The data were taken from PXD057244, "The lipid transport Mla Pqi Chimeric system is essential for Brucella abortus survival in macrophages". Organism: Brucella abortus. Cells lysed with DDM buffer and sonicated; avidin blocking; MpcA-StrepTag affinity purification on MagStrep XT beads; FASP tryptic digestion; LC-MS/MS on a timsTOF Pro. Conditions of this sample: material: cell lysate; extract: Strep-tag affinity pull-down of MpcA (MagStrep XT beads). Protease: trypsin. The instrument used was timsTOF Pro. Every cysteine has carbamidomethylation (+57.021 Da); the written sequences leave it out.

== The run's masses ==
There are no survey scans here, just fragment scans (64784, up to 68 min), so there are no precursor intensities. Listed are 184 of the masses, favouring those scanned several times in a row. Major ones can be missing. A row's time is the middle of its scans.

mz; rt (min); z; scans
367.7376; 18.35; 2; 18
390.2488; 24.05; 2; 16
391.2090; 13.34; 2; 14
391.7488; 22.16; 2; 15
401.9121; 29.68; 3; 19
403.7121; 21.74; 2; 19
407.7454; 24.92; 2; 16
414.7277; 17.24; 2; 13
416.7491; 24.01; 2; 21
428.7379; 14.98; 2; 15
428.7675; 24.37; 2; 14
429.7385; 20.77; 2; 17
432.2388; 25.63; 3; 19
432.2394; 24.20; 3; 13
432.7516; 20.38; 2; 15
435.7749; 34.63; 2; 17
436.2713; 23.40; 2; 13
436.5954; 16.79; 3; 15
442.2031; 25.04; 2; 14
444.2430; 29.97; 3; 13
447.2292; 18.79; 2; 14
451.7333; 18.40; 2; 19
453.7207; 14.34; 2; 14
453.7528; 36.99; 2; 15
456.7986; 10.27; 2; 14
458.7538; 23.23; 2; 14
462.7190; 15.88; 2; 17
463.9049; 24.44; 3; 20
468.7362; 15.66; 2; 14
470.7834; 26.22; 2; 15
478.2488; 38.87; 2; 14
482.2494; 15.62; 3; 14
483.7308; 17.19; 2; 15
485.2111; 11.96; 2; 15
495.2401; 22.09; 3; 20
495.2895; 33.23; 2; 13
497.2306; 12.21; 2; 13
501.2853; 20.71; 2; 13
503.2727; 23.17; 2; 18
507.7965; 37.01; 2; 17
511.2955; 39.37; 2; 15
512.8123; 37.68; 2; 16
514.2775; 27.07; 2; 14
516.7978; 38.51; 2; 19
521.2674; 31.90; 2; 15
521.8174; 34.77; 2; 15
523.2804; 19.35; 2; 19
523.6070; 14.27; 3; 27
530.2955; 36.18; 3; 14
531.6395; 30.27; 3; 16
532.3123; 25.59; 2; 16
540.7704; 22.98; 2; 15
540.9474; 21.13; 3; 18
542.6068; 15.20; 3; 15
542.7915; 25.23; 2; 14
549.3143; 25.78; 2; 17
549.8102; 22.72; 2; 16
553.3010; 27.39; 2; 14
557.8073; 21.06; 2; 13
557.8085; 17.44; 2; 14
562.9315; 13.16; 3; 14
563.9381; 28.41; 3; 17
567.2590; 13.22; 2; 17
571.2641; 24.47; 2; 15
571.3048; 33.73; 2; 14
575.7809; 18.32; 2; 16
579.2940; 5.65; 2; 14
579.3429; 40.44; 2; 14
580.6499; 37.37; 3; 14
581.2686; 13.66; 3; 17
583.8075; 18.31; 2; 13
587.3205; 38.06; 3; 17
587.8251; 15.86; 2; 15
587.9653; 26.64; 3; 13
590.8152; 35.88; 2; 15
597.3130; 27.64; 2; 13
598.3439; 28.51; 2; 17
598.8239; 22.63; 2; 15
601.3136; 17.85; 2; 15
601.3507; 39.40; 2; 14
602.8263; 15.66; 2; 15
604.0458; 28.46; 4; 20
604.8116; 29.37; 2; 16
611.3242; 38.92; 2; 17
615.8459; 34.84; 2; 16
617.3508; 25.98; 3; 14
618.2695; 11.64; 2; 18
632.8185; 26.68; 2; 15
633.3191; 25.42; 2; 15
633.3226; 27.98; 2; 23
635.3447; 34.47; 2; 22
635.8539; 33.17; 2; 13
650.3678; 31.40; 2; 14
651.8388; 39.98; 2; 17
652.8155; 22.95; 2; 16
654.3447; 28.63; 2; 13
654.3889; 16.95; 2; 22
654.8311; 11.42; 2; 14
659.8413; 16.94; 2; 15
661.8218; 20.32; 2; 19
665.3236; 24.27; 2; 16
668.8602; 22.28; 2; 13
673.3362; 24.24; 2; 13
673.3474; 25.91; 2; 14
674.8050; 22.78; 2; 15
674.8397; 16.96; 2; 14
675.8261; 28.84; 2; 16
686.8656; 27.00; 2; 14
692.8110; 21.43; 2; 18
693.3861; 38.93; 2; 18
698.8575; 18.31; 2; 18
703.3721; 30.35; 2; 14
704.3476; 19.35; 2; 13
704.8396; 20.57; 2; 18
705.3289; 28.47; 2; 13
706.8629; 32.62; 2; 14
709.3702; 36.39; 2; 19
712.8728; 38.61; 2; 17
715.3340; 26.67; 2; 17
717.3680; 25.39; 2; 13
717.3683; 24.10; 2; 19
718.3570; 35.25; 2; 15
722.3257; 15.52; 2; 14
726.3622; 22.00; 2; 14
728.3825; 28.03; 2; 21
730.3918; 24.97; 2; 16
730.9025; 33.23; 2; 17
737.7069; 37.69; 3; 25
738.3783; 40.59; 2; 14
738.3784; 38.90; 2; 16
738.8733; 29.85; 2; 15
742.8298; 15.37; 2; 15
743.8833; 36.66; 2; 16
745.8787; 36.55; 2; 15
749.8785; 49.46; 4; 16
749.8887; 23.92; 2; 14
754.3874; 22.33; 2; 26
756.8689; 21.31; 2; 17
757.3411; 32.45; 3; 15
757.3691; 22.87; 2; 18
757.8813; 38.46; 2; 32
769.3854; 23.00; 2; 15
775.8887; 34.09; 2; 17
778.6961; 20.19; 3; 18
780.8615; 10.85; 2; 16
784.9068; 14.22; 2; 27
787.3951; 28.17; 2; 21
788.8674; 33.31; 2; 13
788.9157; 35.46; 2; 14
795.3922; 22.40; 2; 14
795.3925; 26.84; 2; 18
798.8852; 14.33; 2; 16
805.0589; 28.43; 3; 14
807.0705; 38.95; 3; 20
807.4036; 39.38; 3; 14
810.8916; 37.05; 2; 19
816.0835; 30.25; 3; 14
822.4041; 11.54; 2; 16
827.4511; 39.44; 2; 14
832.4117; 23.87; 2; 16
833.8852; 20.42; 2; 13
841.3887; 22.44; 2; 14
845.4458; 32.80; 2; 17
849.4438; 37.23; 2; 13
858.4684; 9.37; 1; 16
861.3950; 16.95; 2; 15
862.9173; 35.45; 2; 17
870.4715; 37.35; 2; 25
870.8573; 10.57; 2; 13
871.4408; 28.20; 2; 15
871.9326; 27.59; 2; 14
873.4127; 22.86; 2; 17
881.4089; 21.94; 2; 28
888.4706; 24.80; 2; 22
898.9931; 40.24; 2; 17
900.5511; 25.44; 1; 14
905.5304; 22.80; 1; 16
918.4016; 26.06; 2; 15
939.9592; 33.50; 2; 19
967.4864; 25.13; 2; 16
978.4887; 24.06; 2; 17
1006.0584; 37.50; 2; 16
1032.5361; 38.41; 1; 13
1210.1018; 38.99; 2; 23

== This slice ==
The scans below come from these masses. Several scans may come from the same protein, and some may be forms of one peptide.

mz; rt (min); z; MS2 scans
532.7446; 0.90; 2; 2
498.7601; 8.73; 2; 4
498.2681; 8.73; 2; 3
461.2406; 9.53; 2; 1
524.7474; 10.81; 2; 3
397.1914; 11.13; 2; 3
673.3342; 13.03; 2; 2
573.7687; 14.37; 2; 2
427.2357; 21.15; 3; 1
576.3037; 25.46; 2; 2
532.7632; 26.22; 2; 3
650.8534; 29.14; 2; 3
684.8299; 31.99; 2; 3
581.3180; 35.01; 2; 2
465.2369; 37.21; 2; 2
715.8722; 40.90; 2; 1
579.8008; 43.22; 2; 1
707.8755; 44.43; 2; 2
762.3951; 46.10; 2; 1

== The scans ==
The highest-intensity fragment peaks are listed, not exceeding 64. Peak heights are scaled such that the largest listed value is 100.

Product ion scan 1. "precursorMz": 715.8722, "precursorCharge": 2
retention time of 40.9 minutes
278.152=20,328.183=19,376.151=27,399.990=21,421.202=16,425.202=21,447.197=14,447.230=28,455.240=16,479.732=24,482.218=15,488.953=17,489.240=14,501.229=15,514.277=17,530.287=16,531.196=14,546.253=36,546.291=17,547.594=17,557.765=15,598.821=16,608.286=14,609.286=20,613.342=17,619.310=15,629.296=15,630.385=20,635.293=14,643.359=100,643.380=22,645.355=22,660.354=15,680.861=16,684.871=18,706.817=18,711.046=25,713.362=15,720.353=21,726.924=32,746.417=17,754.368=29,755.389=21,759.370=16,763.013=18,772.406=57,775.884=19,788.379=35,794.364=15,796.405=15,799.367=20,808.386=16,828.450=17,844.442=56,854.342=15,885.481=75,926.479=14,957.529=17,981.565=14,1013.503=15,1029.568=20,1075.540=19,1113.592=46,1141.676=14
Matched peaks: 376.15 M(+15.99)DL internal | 447.23 y3 | 489.24 M(+15.99)DLL internal | 546.25 b5 | 643.36 y5 | 772.41 y6 | 788.38 b7 | 885.48 y7 | 1113.59 y9
Putative IDs: {"AVM(+15.99)DLLEPVWNK": "very likely"}

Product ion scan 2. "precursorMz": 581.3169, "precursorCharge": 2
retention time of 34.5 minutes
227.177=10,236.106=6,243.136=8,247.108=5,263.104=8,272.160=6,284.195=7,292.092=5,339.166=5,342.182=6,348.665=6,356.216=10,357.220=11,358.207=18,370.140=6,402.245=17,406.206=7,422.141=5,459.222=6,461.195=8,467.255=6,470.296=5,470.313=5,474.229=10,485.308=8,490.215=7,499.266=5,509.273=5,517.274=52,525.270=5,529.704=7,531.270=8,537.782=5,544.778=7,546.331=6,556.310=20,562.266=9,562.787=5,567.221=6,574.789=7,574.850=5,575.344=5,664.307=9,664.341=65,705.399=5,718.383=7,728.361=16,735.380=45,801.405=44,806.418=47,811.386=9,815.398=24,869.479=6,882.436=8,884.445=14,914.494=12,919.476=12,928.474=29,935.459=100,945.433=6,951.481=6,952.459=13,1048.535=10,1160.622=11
Matched peaks: 227.18 b2 | 243.14 IE internal | 263.10 FD internal | 356.22 b3 | 402.25 y4 | 459.22 y9-H2O++ | 499.27 y5-H2O | 517.27 y5 | 664.34 y6 | 735.38 y7 | 806.42 y8 | 935.46 y9 | 1048.54 y10
Putative IDs: {"IIEAAFDVAGR": "near certain"}

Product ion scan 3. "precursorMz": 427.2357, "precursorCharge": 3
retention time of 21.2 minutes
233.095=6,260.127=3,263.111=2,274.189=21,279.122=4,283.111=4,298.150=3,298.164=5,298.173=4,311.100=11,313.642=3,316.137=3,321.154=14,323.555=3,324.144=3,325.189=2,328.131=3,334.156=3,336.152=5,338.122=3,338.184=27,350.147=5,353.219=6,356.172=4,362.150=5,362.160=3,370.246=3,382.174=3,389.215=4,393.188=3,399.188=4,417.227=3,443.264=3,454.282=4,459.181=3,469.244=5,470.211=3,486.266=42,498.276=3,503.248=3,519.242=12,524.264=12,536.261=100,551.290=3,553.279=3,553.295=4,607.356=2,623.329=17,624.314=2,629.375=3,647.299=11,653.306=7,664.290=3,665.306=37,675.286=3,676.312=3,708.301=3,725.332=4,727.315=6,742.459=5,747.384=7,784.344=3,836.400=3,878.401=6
Matched peaks: 274.19 y2 | 350.15 HPD internal | 353.22 b4-NH3 | 370.25 b4 | 389.22 y3 | 469.24 y4-NH3 | 486.27 y4 | 553.30 b10++ | 623.33 y5
Putative IDs: {"KGIATWHPDVR": "near certain"}

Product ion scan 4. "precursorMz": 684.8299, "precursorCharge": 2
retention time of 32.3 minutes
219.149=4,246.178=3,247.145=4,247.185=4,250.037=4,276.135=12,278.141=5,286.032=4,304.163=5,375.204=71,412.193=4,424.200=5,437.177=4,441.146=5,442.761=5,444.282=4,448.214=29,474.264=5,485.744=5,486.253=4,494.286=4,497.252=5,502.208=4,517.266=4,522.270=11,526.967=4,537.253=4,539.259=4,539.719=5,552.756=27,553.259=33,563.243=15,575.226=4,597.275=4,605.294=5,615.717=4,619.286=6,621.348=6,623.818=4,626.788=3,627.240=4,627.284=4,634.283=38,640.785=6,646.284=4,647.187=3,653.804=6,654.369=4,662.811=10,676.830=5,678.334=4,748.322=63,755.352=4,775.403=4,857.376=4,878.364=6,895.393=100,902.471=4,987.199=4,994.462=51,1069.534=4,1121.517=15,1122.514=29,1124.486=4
Matched peaks: 219.15 a2 | 247.15 b2 | 276.14 FQ internal | 304.16 y2 | 375.20 b3 | 448.21 y4 | 522.27 FQVF internal | 552.76 y10-H2O++ | 553.26 y10-NH3++ | 563.24 y5 | 621.35 b5 | 626.79 y11-NH3++ | 627.28 y11-NH3++ iso1 | 634.28 y6 | 748.32 y7 | 878.36 y8-NH3 | 895.39 y8 | 994.46 y9 | 1122.51 y10
Putative IDs: {"VFQVFNADGSER": "near certain"}

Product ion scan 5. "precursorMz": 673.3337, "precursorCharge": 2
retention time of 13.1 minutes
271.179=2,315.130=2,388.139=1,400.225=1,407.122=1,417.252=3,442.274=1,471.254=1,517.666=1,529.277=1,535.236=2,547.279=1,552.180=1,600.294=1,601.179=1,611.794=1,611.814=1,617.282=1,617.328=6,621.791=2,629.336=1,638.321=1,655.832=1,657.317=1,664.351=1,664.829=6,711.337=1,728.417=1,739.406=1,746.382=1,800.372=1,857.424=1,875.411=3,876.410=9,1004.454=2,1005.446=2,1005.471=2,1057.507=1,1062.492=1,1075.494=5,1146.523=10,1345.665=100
Matched peaks: 271.18 b3 | 400.23 y3-NH3 | 417.25 y3 | 471.25 b5 | 600.29 b6 | 617.33 y5 | 664.83 precursor-NH3++ | 711.34 b7-H2O | 746.38 y6 | 800.37 b8 | 875.41 y7 | 1004.45 y8 | 1075.49 y9 | 1146.52 y10 | 1345.67 precursor
Putative IDs: {"AKAAEEEAELER": "near certain"}

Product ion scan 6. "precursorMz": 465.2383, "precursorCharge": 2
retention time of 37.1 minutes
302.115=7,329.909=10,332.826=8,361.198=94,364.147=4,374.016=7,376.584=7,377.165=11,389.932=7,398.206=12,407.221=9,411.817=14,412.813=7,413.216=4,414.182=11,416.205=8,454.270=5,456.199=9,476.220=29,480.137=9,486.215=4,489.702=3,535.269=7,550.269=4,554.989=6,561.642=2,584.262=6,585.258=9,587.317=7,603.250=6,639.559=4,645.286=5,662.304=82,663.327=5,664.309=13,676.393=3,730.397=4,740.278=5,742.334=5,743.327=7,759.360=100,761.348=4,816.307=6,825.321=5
Matched peaks: 302.12 WD internal | 361.20 y2 | 476.22 y3 | 645.29 y4-NH3 | 662.30 y4 | 742.33 y5-NH3 | 759.36 y5
Putative IDs: {"VAPWDWR": "near certain"}

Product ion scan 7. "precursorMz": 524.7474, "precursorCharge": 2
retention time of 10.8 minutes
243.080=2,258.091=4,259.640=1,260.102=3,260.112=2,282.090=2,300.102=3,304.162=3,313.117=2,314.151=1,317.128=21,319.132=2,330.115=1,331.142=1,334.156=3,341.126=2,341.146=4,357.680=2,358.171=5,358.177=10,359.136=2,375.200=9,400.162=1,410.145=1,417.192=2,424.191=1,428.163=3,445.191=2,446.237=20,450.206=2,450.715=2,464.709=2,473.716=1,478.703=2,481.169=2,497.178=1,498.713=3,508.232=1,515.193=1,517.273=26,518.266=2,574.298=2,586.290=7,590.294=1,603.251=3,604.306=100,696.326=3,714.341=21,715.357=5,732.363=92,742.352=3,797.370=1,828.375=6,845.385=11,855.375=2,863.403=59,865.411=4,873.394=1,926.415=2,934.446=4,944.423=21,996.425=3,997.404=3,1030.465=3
Matched peaks: 300.10 b3-NH3 | 304.16 y2 | 317.13 b3 | 331.14 AMQ internal | 357.68 y7-H2O++ | 358.17 y3-NH3 | 375.20 y3 | 417.19 a4 | 428.16 b4-NH3 | 445.19 b4 | 446.24 y4 | 515.19 b5-NH3 | 517.27 y5 | 586.29 y6-H2O | 603.25 b6 | 604.31 y6 | 732.36 y7 | 845.39 y8-H2O | 863.40 y8 | 934.45 y9
Putative IDs: {"NAMQSAAAER": "near certain"}

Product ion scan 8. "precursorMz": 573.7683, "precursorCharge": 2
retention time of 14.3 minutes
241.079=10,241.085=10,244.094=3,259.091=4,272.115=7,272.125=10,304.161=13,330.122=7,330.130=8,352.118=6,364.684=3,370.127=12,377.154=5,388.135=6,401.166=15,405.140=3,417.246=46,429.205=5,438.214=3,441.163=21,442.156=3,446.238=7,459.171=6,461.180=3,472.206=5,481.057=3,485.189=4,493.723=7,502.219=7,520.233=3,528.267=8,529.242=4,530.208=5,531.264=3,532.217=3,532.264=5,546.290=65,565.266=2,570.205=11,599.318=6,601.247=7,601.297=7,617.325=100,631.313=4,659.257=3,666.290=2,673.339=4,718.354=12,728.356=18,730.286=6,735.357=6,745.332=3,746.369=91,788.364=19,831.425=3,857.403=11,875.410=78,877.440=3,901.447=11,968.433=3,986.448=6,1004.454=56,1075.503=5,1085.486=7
Against scan 5, the neutral mass is about 199.13 Da lighter. Recurring here: that scan's y3, y5, y6, y7, y8 and y9. Moved by the same mass: scan 5's b5 to 272.13 (b3 here), b6 to 401.17 (b4 here), b8 to 601.25 (b6 here).
Matched peaks: 259.09 EE internal | 272.13 b3 | 304.16 y2 | 330.13 AEE internal | 364.68 y6-H2O++ | 370.13 EEE-H2O internal | 388.14 EEE internal | 401.17 b4 | 417.25 y3 | 429.21 y7-H2O++ | 438.21 y7++ | 459.17 AEEE internal | 493.72 y8-H2O++ | 529.24 y9-H2O++ | 530.21 b5 | 546.29 y4 | 599.32 y5-H2O | 601.25 b6 | 617.33 y5 | 728.36 y6-H2O | 730.29 b7 | 746.37 y6 | 857.40 y7-H2O | 875.41 y7 | 986.45 y8-H2O | 1004.45 y8 | 1075.50 y9
Putative IDs: {"AAEEEAELER": "near certain"}

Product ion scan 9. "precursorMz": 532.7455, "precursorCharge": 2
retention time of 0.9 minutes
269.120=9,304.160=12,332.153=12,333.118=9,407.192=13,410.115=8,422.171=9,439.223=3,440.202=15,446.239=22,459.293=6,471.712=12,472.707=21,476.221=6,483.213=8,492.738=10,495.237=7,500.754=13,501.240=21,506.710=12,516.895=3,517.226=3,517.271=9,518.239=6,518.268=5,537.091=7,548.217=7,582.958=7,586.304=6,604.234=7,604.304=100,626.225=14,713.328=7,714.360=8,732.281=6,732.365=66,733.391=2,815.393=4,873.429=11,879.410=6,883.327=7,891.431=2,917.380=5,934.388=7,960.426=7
Compared with scan 7, this peptide measures about 16.00 Da heavier. The peaks in common include that scan's y2, y4, y5, y6 and y7. Shifted by that mass: scan 7's b3 to 333.12, y8 to 879.41.
Matched peaks: 304.16 y2 | 333.12 b3 | 440.20 y8++ | 446.24 y4 | 517.27 y5 | 548.22 b5 | 586.30 y6-H2O | 604.30 y6 | 714.36 y7-H2O | 732.37 y7 | 879.41 y8
Putative IDs: {"NAM(+15.99)QSAAAER": "near certain"}

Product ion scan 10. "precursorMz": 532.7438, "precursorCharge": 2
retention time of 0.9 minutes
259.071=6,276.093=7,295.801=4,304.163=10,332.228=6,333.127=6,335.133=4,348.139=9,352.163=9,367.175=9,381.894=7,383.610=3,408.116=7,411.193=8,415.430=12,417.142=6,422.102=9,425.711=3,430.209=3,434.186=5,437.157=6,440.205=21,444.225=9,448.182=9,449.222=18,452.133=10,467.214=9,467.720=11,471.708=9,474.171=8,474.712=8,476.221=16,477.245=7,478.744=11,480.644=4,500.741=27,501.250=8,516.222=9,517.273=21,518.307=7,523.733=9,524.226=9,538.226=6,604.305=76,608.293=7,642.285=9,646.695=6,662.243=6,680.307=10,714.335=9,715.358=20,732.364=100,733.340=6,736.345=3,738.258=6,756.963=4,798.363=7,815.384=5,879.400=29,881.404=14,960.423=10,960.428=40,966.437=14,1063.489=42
Same precursor as scan 9 and at about the same time. The peaks in common include that scan's b3, y2, y5, y6, y7, y8 and y8++.
Matched peaks: 304.16 y2 | 333.13 b3 | 440.21 y8++ | 467.21 y9-NH3++ | 517.27 y5 | 524.23 precursor-NH3++ | 604.31 y6 | 732.36 y7 | 879.40 y8
Putative IDs: {"NAM(+15.99)QSAAAER": "near certain"}

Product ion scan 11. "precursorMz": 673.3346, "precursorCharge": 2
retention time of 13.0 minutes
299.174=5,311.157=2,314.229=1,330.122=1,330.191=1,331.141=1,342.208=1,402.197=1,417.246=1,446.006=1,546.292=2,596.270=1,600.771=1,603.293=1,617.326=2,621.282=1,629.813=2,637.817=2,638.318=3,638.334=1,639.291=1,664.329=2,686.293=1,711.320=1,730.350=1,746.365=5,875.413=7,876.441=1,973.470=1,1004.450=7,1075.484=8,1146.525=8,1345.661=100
Same precursor as scan 5 and at about the same time. Shared peaks include that scan's y3, y5, y6, y7, y8, y9 and y10.
Matched peaks: 342.21 b4 | 417.25 y3 | 546.29 y4 | 617.33 y5 | 637.82 y11++ | 638.32 y11++ iso1 | 664.33 precursor-H2O++ | 711.32 b7-H2O | 746.37 y6 | 875.41 y7 | 1004.45 y8 | 1075.48 y9 | 1146.53 y10 | 1345.66 precursor
Putative IDs: {"AKAAEEEAELER": "near certain"}

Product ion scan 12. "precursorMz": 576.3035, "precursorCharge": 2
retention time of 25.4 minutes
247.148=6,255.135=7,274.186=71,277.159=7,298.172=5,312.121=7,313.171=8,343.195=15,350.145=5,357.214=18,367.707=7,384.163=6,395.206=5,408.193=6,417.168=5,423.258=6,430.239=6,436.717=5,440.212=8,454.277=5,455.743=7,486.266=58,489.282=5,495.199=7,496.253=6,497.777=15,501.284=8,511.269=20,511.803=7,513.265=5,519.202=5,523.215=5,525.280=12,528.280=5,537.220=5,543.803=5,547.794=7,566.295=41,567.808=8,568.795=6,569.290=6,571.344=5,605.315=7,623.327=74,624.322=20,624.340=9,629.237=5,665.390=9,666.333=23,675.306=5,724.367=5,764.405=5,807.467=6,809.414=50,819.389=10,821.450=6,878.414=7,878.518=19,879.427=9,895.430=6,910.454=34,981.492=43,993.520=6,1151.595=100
Against scan 3, the neutral mass is about 128.09 Da lighter. Recurring here: that scan's y2, y4 and y5.
Matched peaks: 274.19 y2 | 343.20 b4 | 350.15 HPD internal | 486.27 y4 | 511.27 b5-H2O | 547.79 y9++ | 605.32 y5-H2O | 623.33 y5 | 666.33 b6 | 809.41 y6 | 878.41 b8 | 910.45 y7 | 981.49 y8 | 1151.60 precursor
Putative IDs: {"GIATWHPDVR": "near certain"}

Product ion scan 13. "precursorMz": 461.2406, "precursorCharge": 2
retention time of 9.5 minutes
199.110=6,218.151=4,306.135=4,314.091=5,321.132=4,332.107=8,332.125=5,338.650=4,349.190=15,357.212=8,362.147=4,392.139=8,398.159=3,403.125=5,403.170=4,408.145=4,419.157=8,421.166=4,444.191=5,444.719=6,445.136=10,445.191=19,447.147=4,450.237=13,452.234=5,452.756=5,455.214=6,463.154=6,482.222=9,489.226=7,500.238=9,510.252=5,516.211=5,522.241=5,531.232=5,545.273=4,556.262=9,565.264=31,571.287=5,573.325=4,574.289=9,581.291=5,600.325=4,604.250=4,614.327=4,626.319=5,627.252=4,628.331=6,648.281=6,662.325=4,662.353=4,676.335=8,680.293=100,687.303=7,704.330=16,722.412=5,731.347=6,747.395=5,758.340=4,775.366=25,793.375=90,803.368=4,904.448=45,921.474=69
Matched peaks: 218.15 y2 | 332.11 DDT internal | 349.19 y3 | 357.21 b3 | 419.16 DTMA internal | 445.19 LDDT internal | 450.24 y4 | 452.23 precursor-H2O++ | 455.21 b4-NH3 | 556.26 b5-NH3 | 565.26 y5 | 676.34 a6 | 680.29 y6 | 687.30 b6-NH3 | 704.33 b6 | 758.34 b7-NH3 | 775.37 b7 | 793.38 y7 | 921.47 precursor
Putative IDs: {"KLDDTMAK": "near certain"}

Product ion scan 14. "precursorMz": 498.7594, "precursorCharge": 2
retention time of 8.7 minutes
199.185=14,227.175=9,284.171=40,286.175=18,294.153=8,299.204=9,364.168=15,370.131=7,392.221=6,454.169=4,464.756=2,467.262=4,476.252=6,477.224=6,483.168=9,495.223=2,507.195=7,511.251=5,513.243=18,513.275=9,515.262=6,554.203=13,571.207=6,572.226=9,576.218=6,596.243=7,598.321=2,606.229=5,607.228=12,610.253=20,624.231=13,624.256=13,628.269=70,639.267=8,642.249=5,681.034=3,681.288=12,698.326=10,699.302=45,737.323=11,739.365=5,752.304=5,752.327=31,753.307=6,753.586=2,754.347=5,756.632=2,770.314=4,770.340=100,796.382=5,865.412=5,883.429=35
Matched peaks: 227.18 b2 | 284.17 y2 | 513.24 y5 | 598.32 b7 | 610.25 y6-H2O | 628.27 y6 | 681.29 y7-H2O | 699.30 y7 | 752.33 y8-H2O | 753.31 y8-NH3 | 770.34 y8 | 865.41 y9-H2O | 883.43 y9
Putative IDs: {"LIAADGGN(+0.98)HK": "near certain"}

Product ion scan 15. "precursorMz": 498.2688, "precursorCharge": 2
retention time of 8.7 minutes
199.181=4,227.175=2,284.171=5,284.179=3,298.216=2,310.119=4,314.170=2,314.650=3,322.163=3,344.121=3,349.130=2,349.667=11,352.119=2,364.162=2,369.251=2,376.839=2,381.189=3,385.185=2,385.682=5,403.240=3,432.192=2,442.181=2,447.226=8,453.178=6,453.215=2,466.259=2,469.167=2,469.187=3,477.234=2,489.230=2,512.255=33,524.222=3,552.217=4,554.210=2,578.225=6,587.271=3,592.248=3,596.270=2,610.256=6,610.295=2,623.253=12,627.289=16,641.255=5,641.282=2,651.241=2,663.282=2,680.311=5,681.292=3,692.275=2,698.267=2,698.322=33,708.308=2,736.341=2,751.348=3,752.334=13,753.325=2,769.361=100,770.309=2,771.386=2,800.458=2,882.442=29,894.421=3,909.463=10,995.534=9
Relative to scan 14, the neutral mass is about 0.98 Da lighter. Shared peaks include that scan's b2 and y2. Shifted by that mass: that scan's y5 to 512.26, y6 to 627.29, y7 to 698.32, y8 to 769.36, y9 to 882.44.
Matched peaks: 199.18 a2 | 227.18 b2 | 284.17 y2 | 298.22 b3 | 344.12 DGGN internal | 349.67 y7++ | 369.25 b4 | 381.19 y3-NH3 | 385.19 y8++ | 466.26 b5-H2O | 512.26 y5 | 610.26 y6-NH3 | 627.29 y6 | 680.31 y7-H2O | 681.29 y7-NH3 | 698.32 y7 | 751.35 y8-H2O | 752.33 y8-NH3 | 769.36 y8 | 882.44 y9 | 995.53 precursor
Putative IDs: {"LIAADGGNHK": "near certain"}

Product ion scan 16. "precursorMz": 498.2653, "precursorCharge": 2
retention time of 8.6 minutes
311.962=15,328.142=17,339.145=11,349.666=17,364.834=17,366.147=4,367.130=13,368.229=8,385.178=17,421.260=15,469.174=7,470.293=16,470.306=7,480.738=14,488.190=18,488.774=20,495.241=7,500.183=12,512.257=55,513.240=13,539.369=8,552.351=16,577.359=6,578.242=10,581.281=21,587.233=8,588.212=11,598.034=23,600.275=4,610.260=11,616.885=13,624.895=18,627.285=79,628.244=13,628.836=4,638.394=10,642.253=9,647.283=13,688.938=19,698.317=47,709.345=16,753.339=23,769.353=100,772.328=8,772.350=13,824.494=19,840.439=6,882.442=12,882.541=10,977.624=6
Same precursor as scan 15 and at about the same time. The peaks in common include that scan's y5, y6, y7, y7++, y8, y8++ and y9.
Matched peaks: 349.67 y7++ | 385.18 y8++ | 495.24 y5-NH3 | 512.26 y5 | 610.26 y6-NH3 | 627.29 y6 | 698.32 y7 | 769.35 y8 | 882.44 y9
Putative IDs: {"LIAADGGNHK": "near certain"}

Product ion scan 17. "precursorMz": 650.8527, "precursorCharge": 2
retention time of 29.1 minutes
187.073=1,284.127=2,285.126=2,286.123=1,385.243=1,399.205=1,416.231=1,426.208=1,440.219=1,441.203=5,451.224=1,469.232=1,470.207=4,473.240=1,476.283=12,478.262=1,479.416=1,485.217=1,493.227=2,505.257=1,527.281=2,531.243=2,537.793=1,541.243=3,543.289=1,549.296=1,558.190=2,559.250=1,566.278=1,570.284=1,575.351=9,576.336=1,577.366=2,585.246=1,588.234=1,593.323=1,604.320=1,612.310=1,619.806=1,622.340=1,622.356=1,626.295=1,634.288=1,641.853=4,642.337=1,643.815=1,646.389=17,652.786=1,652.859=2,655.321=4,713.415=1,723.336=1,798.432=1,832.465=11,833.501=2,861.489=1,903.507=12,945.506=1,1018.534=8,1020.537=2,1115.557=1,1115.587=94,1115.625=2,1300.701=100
Matched peaks: 187.07 DA internal | 385.24 AVTL internal | 451.22 b5-H2O | 470.21 PDAW internal | 476.28 y4 | 541.24 PDAWA internal | 549.30 y10-H2O++ | 575.35 y5 | 622.34 y11++ | 641.85 precursor-H2O++ | 642.34 precursor-NH3++ | 646.39 y6 | 655.32 b6 | 832.47 y7 | 903.51 y8 | 1018.53 y9 | 1115.59 y10 | 1300.70 precursor
Putative IDs: {"GKPDAWAVTLSR": "near certain"}

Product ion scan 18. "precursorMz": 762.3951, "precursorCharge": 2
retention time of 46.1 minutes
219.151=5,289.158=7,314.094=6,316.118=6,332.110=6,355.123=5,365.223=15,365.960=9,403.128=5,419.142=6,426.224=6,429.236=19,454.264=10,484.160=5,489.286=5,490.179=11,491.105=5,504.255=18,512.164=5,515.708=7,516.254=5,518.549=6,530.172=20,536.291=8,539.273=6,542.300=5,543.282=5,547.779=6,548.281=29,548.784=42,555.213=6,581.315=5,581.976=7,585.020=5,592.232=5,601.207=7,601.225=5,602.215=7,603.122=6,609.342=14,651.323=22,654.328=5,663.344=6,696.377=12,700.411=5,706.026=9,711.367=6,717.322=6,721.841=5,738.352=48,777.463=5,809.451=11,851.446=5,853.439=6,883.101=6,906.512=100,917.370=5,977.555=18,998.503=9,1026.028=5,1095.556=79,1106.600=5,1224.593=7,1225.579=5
Matched peaks: 289.16 y2 | 426.22 y7++ | 429.24 b4 | 504.26 y4 | 539.27 y9-H2O++ | 548.28 y9++ | 651.32 y5 | 738.35 y6 | 851.45 y7 | 998.50 y8 | 1095.56 y9 | 1224.59 y10
Putative IDs: {"SIVEPFLSFSQNR": "near certain"}
Probable co-eluting peptide: ESSDEAPLSMLAFK [z=2] - 419.14 b4 | 609.34 y5 | 696.38 y6 | 906.51 y8

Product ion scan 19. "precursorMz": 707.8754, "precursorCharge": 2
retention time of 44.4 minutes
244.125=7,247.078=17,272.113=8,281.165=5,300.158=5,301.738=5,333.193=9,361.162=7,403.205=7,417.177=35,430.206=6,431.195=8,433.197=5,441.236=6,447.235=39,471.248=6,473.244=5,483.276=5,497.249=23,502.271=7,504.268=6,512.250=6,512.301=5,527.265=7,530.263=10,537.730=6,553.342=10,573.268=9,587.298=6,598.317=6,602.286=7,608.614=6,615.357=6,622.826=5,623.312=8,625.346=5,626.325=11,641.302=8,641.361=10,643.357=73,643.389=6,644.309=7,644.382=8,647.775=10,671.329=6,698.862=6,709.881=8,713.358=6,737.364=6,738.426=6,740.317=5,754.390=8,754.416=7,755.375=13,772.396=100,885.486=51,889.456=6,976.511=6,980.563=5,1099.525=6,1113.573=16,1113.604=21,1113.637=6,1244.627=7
Against scan 1, this peptide measures about 15.99 Da lighter. Shared peaks include that scan's y3, y7 and y9. Moved by the same mass: that scan's b5 to 530.26, b7 to 772.40.
Matched peaks: 244.13 y2-NH3 | 417.18 b4 | 430.21 y3-NH3 | 447.24 y3 | 471.25 DLLE internal | 473.24 MDLL internal | 497.25 PVWN internal | 502.27 a5 | 512.25 b5-H2O | 530.26 b5 | 615.36 a6 | 622.83 y10++ | 625.35 b6-H2O | 626.33 y5-NH3 | 643.36 b6 | 698.86 precursor-H2O++ | 754.39 b7-H2O | 755.38 y6-NH3 | 772.40 b7 | 885.49 y7 | 980.56 y8-H2O | 1113.60 y9 | 1244.63 y10
Putative IDs: {"AVMDLLEPVWNK": "near certain"}

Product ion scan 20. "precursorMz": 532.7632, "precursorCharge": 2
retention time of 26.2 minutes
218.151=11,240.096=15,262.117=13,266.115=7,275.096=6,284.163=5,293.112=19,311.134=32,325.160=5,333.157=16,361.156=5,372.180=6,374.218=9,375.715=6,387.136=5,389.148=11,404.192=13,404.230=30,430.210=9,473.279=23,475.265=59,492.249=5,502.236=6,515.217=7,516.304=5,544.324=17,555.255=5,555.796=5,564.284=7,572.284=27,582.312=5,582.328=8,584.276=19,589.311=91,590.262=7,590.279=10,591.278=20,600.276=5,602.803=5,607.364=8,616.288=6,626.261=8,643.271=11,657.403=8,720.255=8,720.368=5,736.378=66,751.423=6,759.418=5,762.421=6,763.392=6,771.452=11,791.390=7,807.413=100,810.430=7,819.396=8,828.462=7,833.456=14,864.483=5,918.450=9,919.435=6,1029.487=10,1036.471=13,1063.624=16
Matched peaks: 218.15 y2 | 240.10 b2-H2O | 262.12 FN internal | 311.13 b3-H2O | 333.16 AFN internal | 404.19 AFNA internal | 404.23 y3 | 475.27 y4 | 572.28 y5-NH3 | 589.31 y5 | 590.26 b5 | 736.38 y6 | 807.41 y7 | 918.45 y8-NH3
Putative IDs: {"EQAFNAWAK": "near certain"}
Probable co-eluting peptide: EYNLALGQR [z=2] - 293.11 b2 | 544.32 y5 | 591.28 b5 | 657.40 y6 | 771.45 y7

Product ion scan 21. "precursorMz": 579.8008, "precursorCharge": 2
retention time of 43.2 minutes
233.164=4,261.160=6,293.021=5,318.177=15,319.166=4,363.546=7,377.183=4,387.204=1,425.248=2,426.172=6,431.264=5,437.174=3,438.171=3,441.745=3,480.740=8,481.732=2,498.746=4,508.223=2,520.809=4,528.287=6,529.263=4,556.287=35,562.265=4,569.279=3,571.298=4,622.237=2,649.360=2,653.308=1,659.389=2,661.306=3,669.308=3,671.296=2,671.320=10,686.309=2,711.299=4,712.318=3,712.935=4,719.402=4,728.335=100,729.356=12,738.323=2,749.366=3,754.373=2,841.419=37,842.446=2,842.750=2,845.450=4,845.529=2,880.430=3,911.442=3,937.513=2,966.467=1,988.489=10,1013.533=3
Matched peaks: 233.16 LF-CO internal | 261.16 LF internal | 318.18 b3 | 431.26 b4 | 556.29 y4 | 653.31 y5-H2O | 671.32 y5 | 728.34 y6 | 841.42 y7 | 966.47 b9-H2O | 988.49 y8
Putative IDs: {"GLFLGDYFAR": "near certain"}

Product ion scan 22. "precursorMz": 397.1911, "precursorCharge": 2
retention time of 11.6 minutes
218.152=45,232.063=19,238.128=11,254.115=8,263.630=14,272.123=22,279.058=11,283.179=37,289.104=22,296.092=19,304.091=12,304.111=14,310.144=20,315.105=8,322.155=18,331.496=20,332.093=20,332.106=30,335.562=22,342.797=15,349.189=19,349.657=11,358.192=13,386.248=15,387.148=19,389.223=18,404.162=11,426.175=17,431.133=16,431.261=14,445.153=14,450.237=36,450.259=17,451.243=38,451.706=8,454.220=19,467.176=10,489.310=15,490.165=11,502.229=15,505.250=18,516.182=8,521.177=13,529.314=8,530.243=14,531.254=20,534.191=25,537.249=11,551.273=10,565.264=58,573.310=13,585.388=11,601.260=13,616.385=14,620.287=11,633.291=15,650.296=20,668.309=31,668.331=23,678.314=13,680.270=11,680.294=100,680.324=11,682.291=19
Against scan 13, the neutral mass is about 128.10 Da lighter. Recurring here: that scan's y2, y3, y4, y5 and y6.
Matched peaks: 218.15 y2 | 332.11 DDT internal | 349.19 y3 | 450.24 y4 | 565.26 y5 | 680.29 y6
Putative IDs: {"LDDTMAK": "near certain"}

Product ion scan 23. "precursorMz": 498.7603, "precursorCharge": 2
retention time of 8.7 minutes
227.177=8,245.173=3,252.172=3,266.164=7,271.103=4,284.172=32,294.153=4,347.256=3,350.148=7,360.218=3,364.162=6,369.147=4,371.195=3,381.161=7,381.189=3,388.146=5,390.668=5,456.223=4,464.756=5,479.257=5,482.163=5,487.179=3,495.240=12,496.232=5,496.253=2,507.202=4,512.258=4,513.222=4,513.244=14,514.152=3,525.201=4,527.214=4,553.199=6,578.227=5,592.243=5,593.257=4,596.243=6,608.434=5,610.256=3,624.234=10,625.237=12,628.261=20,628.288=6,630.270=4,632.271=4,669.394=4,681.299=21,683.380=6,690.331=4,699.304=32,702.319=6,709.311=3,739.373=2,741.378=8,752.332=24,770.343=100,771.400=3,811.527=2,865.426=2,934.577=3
The same precursor as scan 14 and at about the same time. Shared peaks include scan 14's b2, y2, y5, y6, y7 and y8.
Matched peaks: 227.18 b2 | 266.16 y2-H2O | 284.17 y2 | 371.20 IAAD internal | 381.19 y3-H2O | 456.22 y4 | 513.24 y5 | 610.26 y6-H2O | 628.26 y6 | 681.30 y7-H2O | 699.30 y7 | 752.33 y8-H2O | 770.34 y8 | 865.43 y9-H2O
Putative IDs: {"LIAADGGN(+0.98)HK": "near certain"}

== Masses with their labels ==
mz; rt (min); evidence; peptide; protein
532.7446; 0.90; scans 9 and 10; NAM(+15.99)QSAAAER; dcp
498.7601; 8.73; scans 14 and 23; LIAADGGN(+0.98)HK; dcp
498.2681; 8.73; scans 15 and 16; LIAADGGNHK; dcp
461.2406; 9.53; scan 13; KLDDTMAK; dcp
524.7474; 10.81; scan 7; NAMQSAAAER; dcp
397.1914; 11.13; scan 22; LDDTMAK; dcp
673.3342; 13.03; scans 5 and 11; AKAAEEEAELER; dcp
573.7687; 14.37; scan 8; AAEEEAELER; dcp
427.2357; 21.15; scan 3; KGIATWHPDVR; dcp
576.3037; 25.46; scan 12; GIATWHPDVR; dcp
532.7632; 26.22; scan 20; EQAFNAWAK; dcp
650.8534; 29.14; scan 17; GKPDAWAVTLSR; dcp
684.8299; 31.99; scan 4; VFQVFNADGSER; dcp
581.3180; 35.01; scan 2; IIEAAFDVAGR; dcp
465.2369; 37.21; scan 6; VAPWDWR; dcp
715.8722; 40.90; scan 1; AVM(+15.99)DLLEPVWNK; dcp
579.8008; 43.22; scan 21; GLFLGDYFAR; dcp
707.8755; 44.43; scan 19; AVMDLLEPVWNK; dcp
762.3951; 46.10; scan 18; SIVEPFLSFSQNR; dcp

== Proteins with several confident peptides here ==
- Scans 1, 2, 3, 4, 5, 6, 7, 8, 9, 10, 11, 12, 13, 14, 15, 16, 17, 18, 19, 20, 21, 22 and 23: 16 peptides of Dcp, peptidyl-dipeptidase Dcp (dcp, Q578Z9). These scans cover residues 205-239, 243-251, 288-295, 299-310, 313-341, 368-378 and 388-420 of its 682 residues.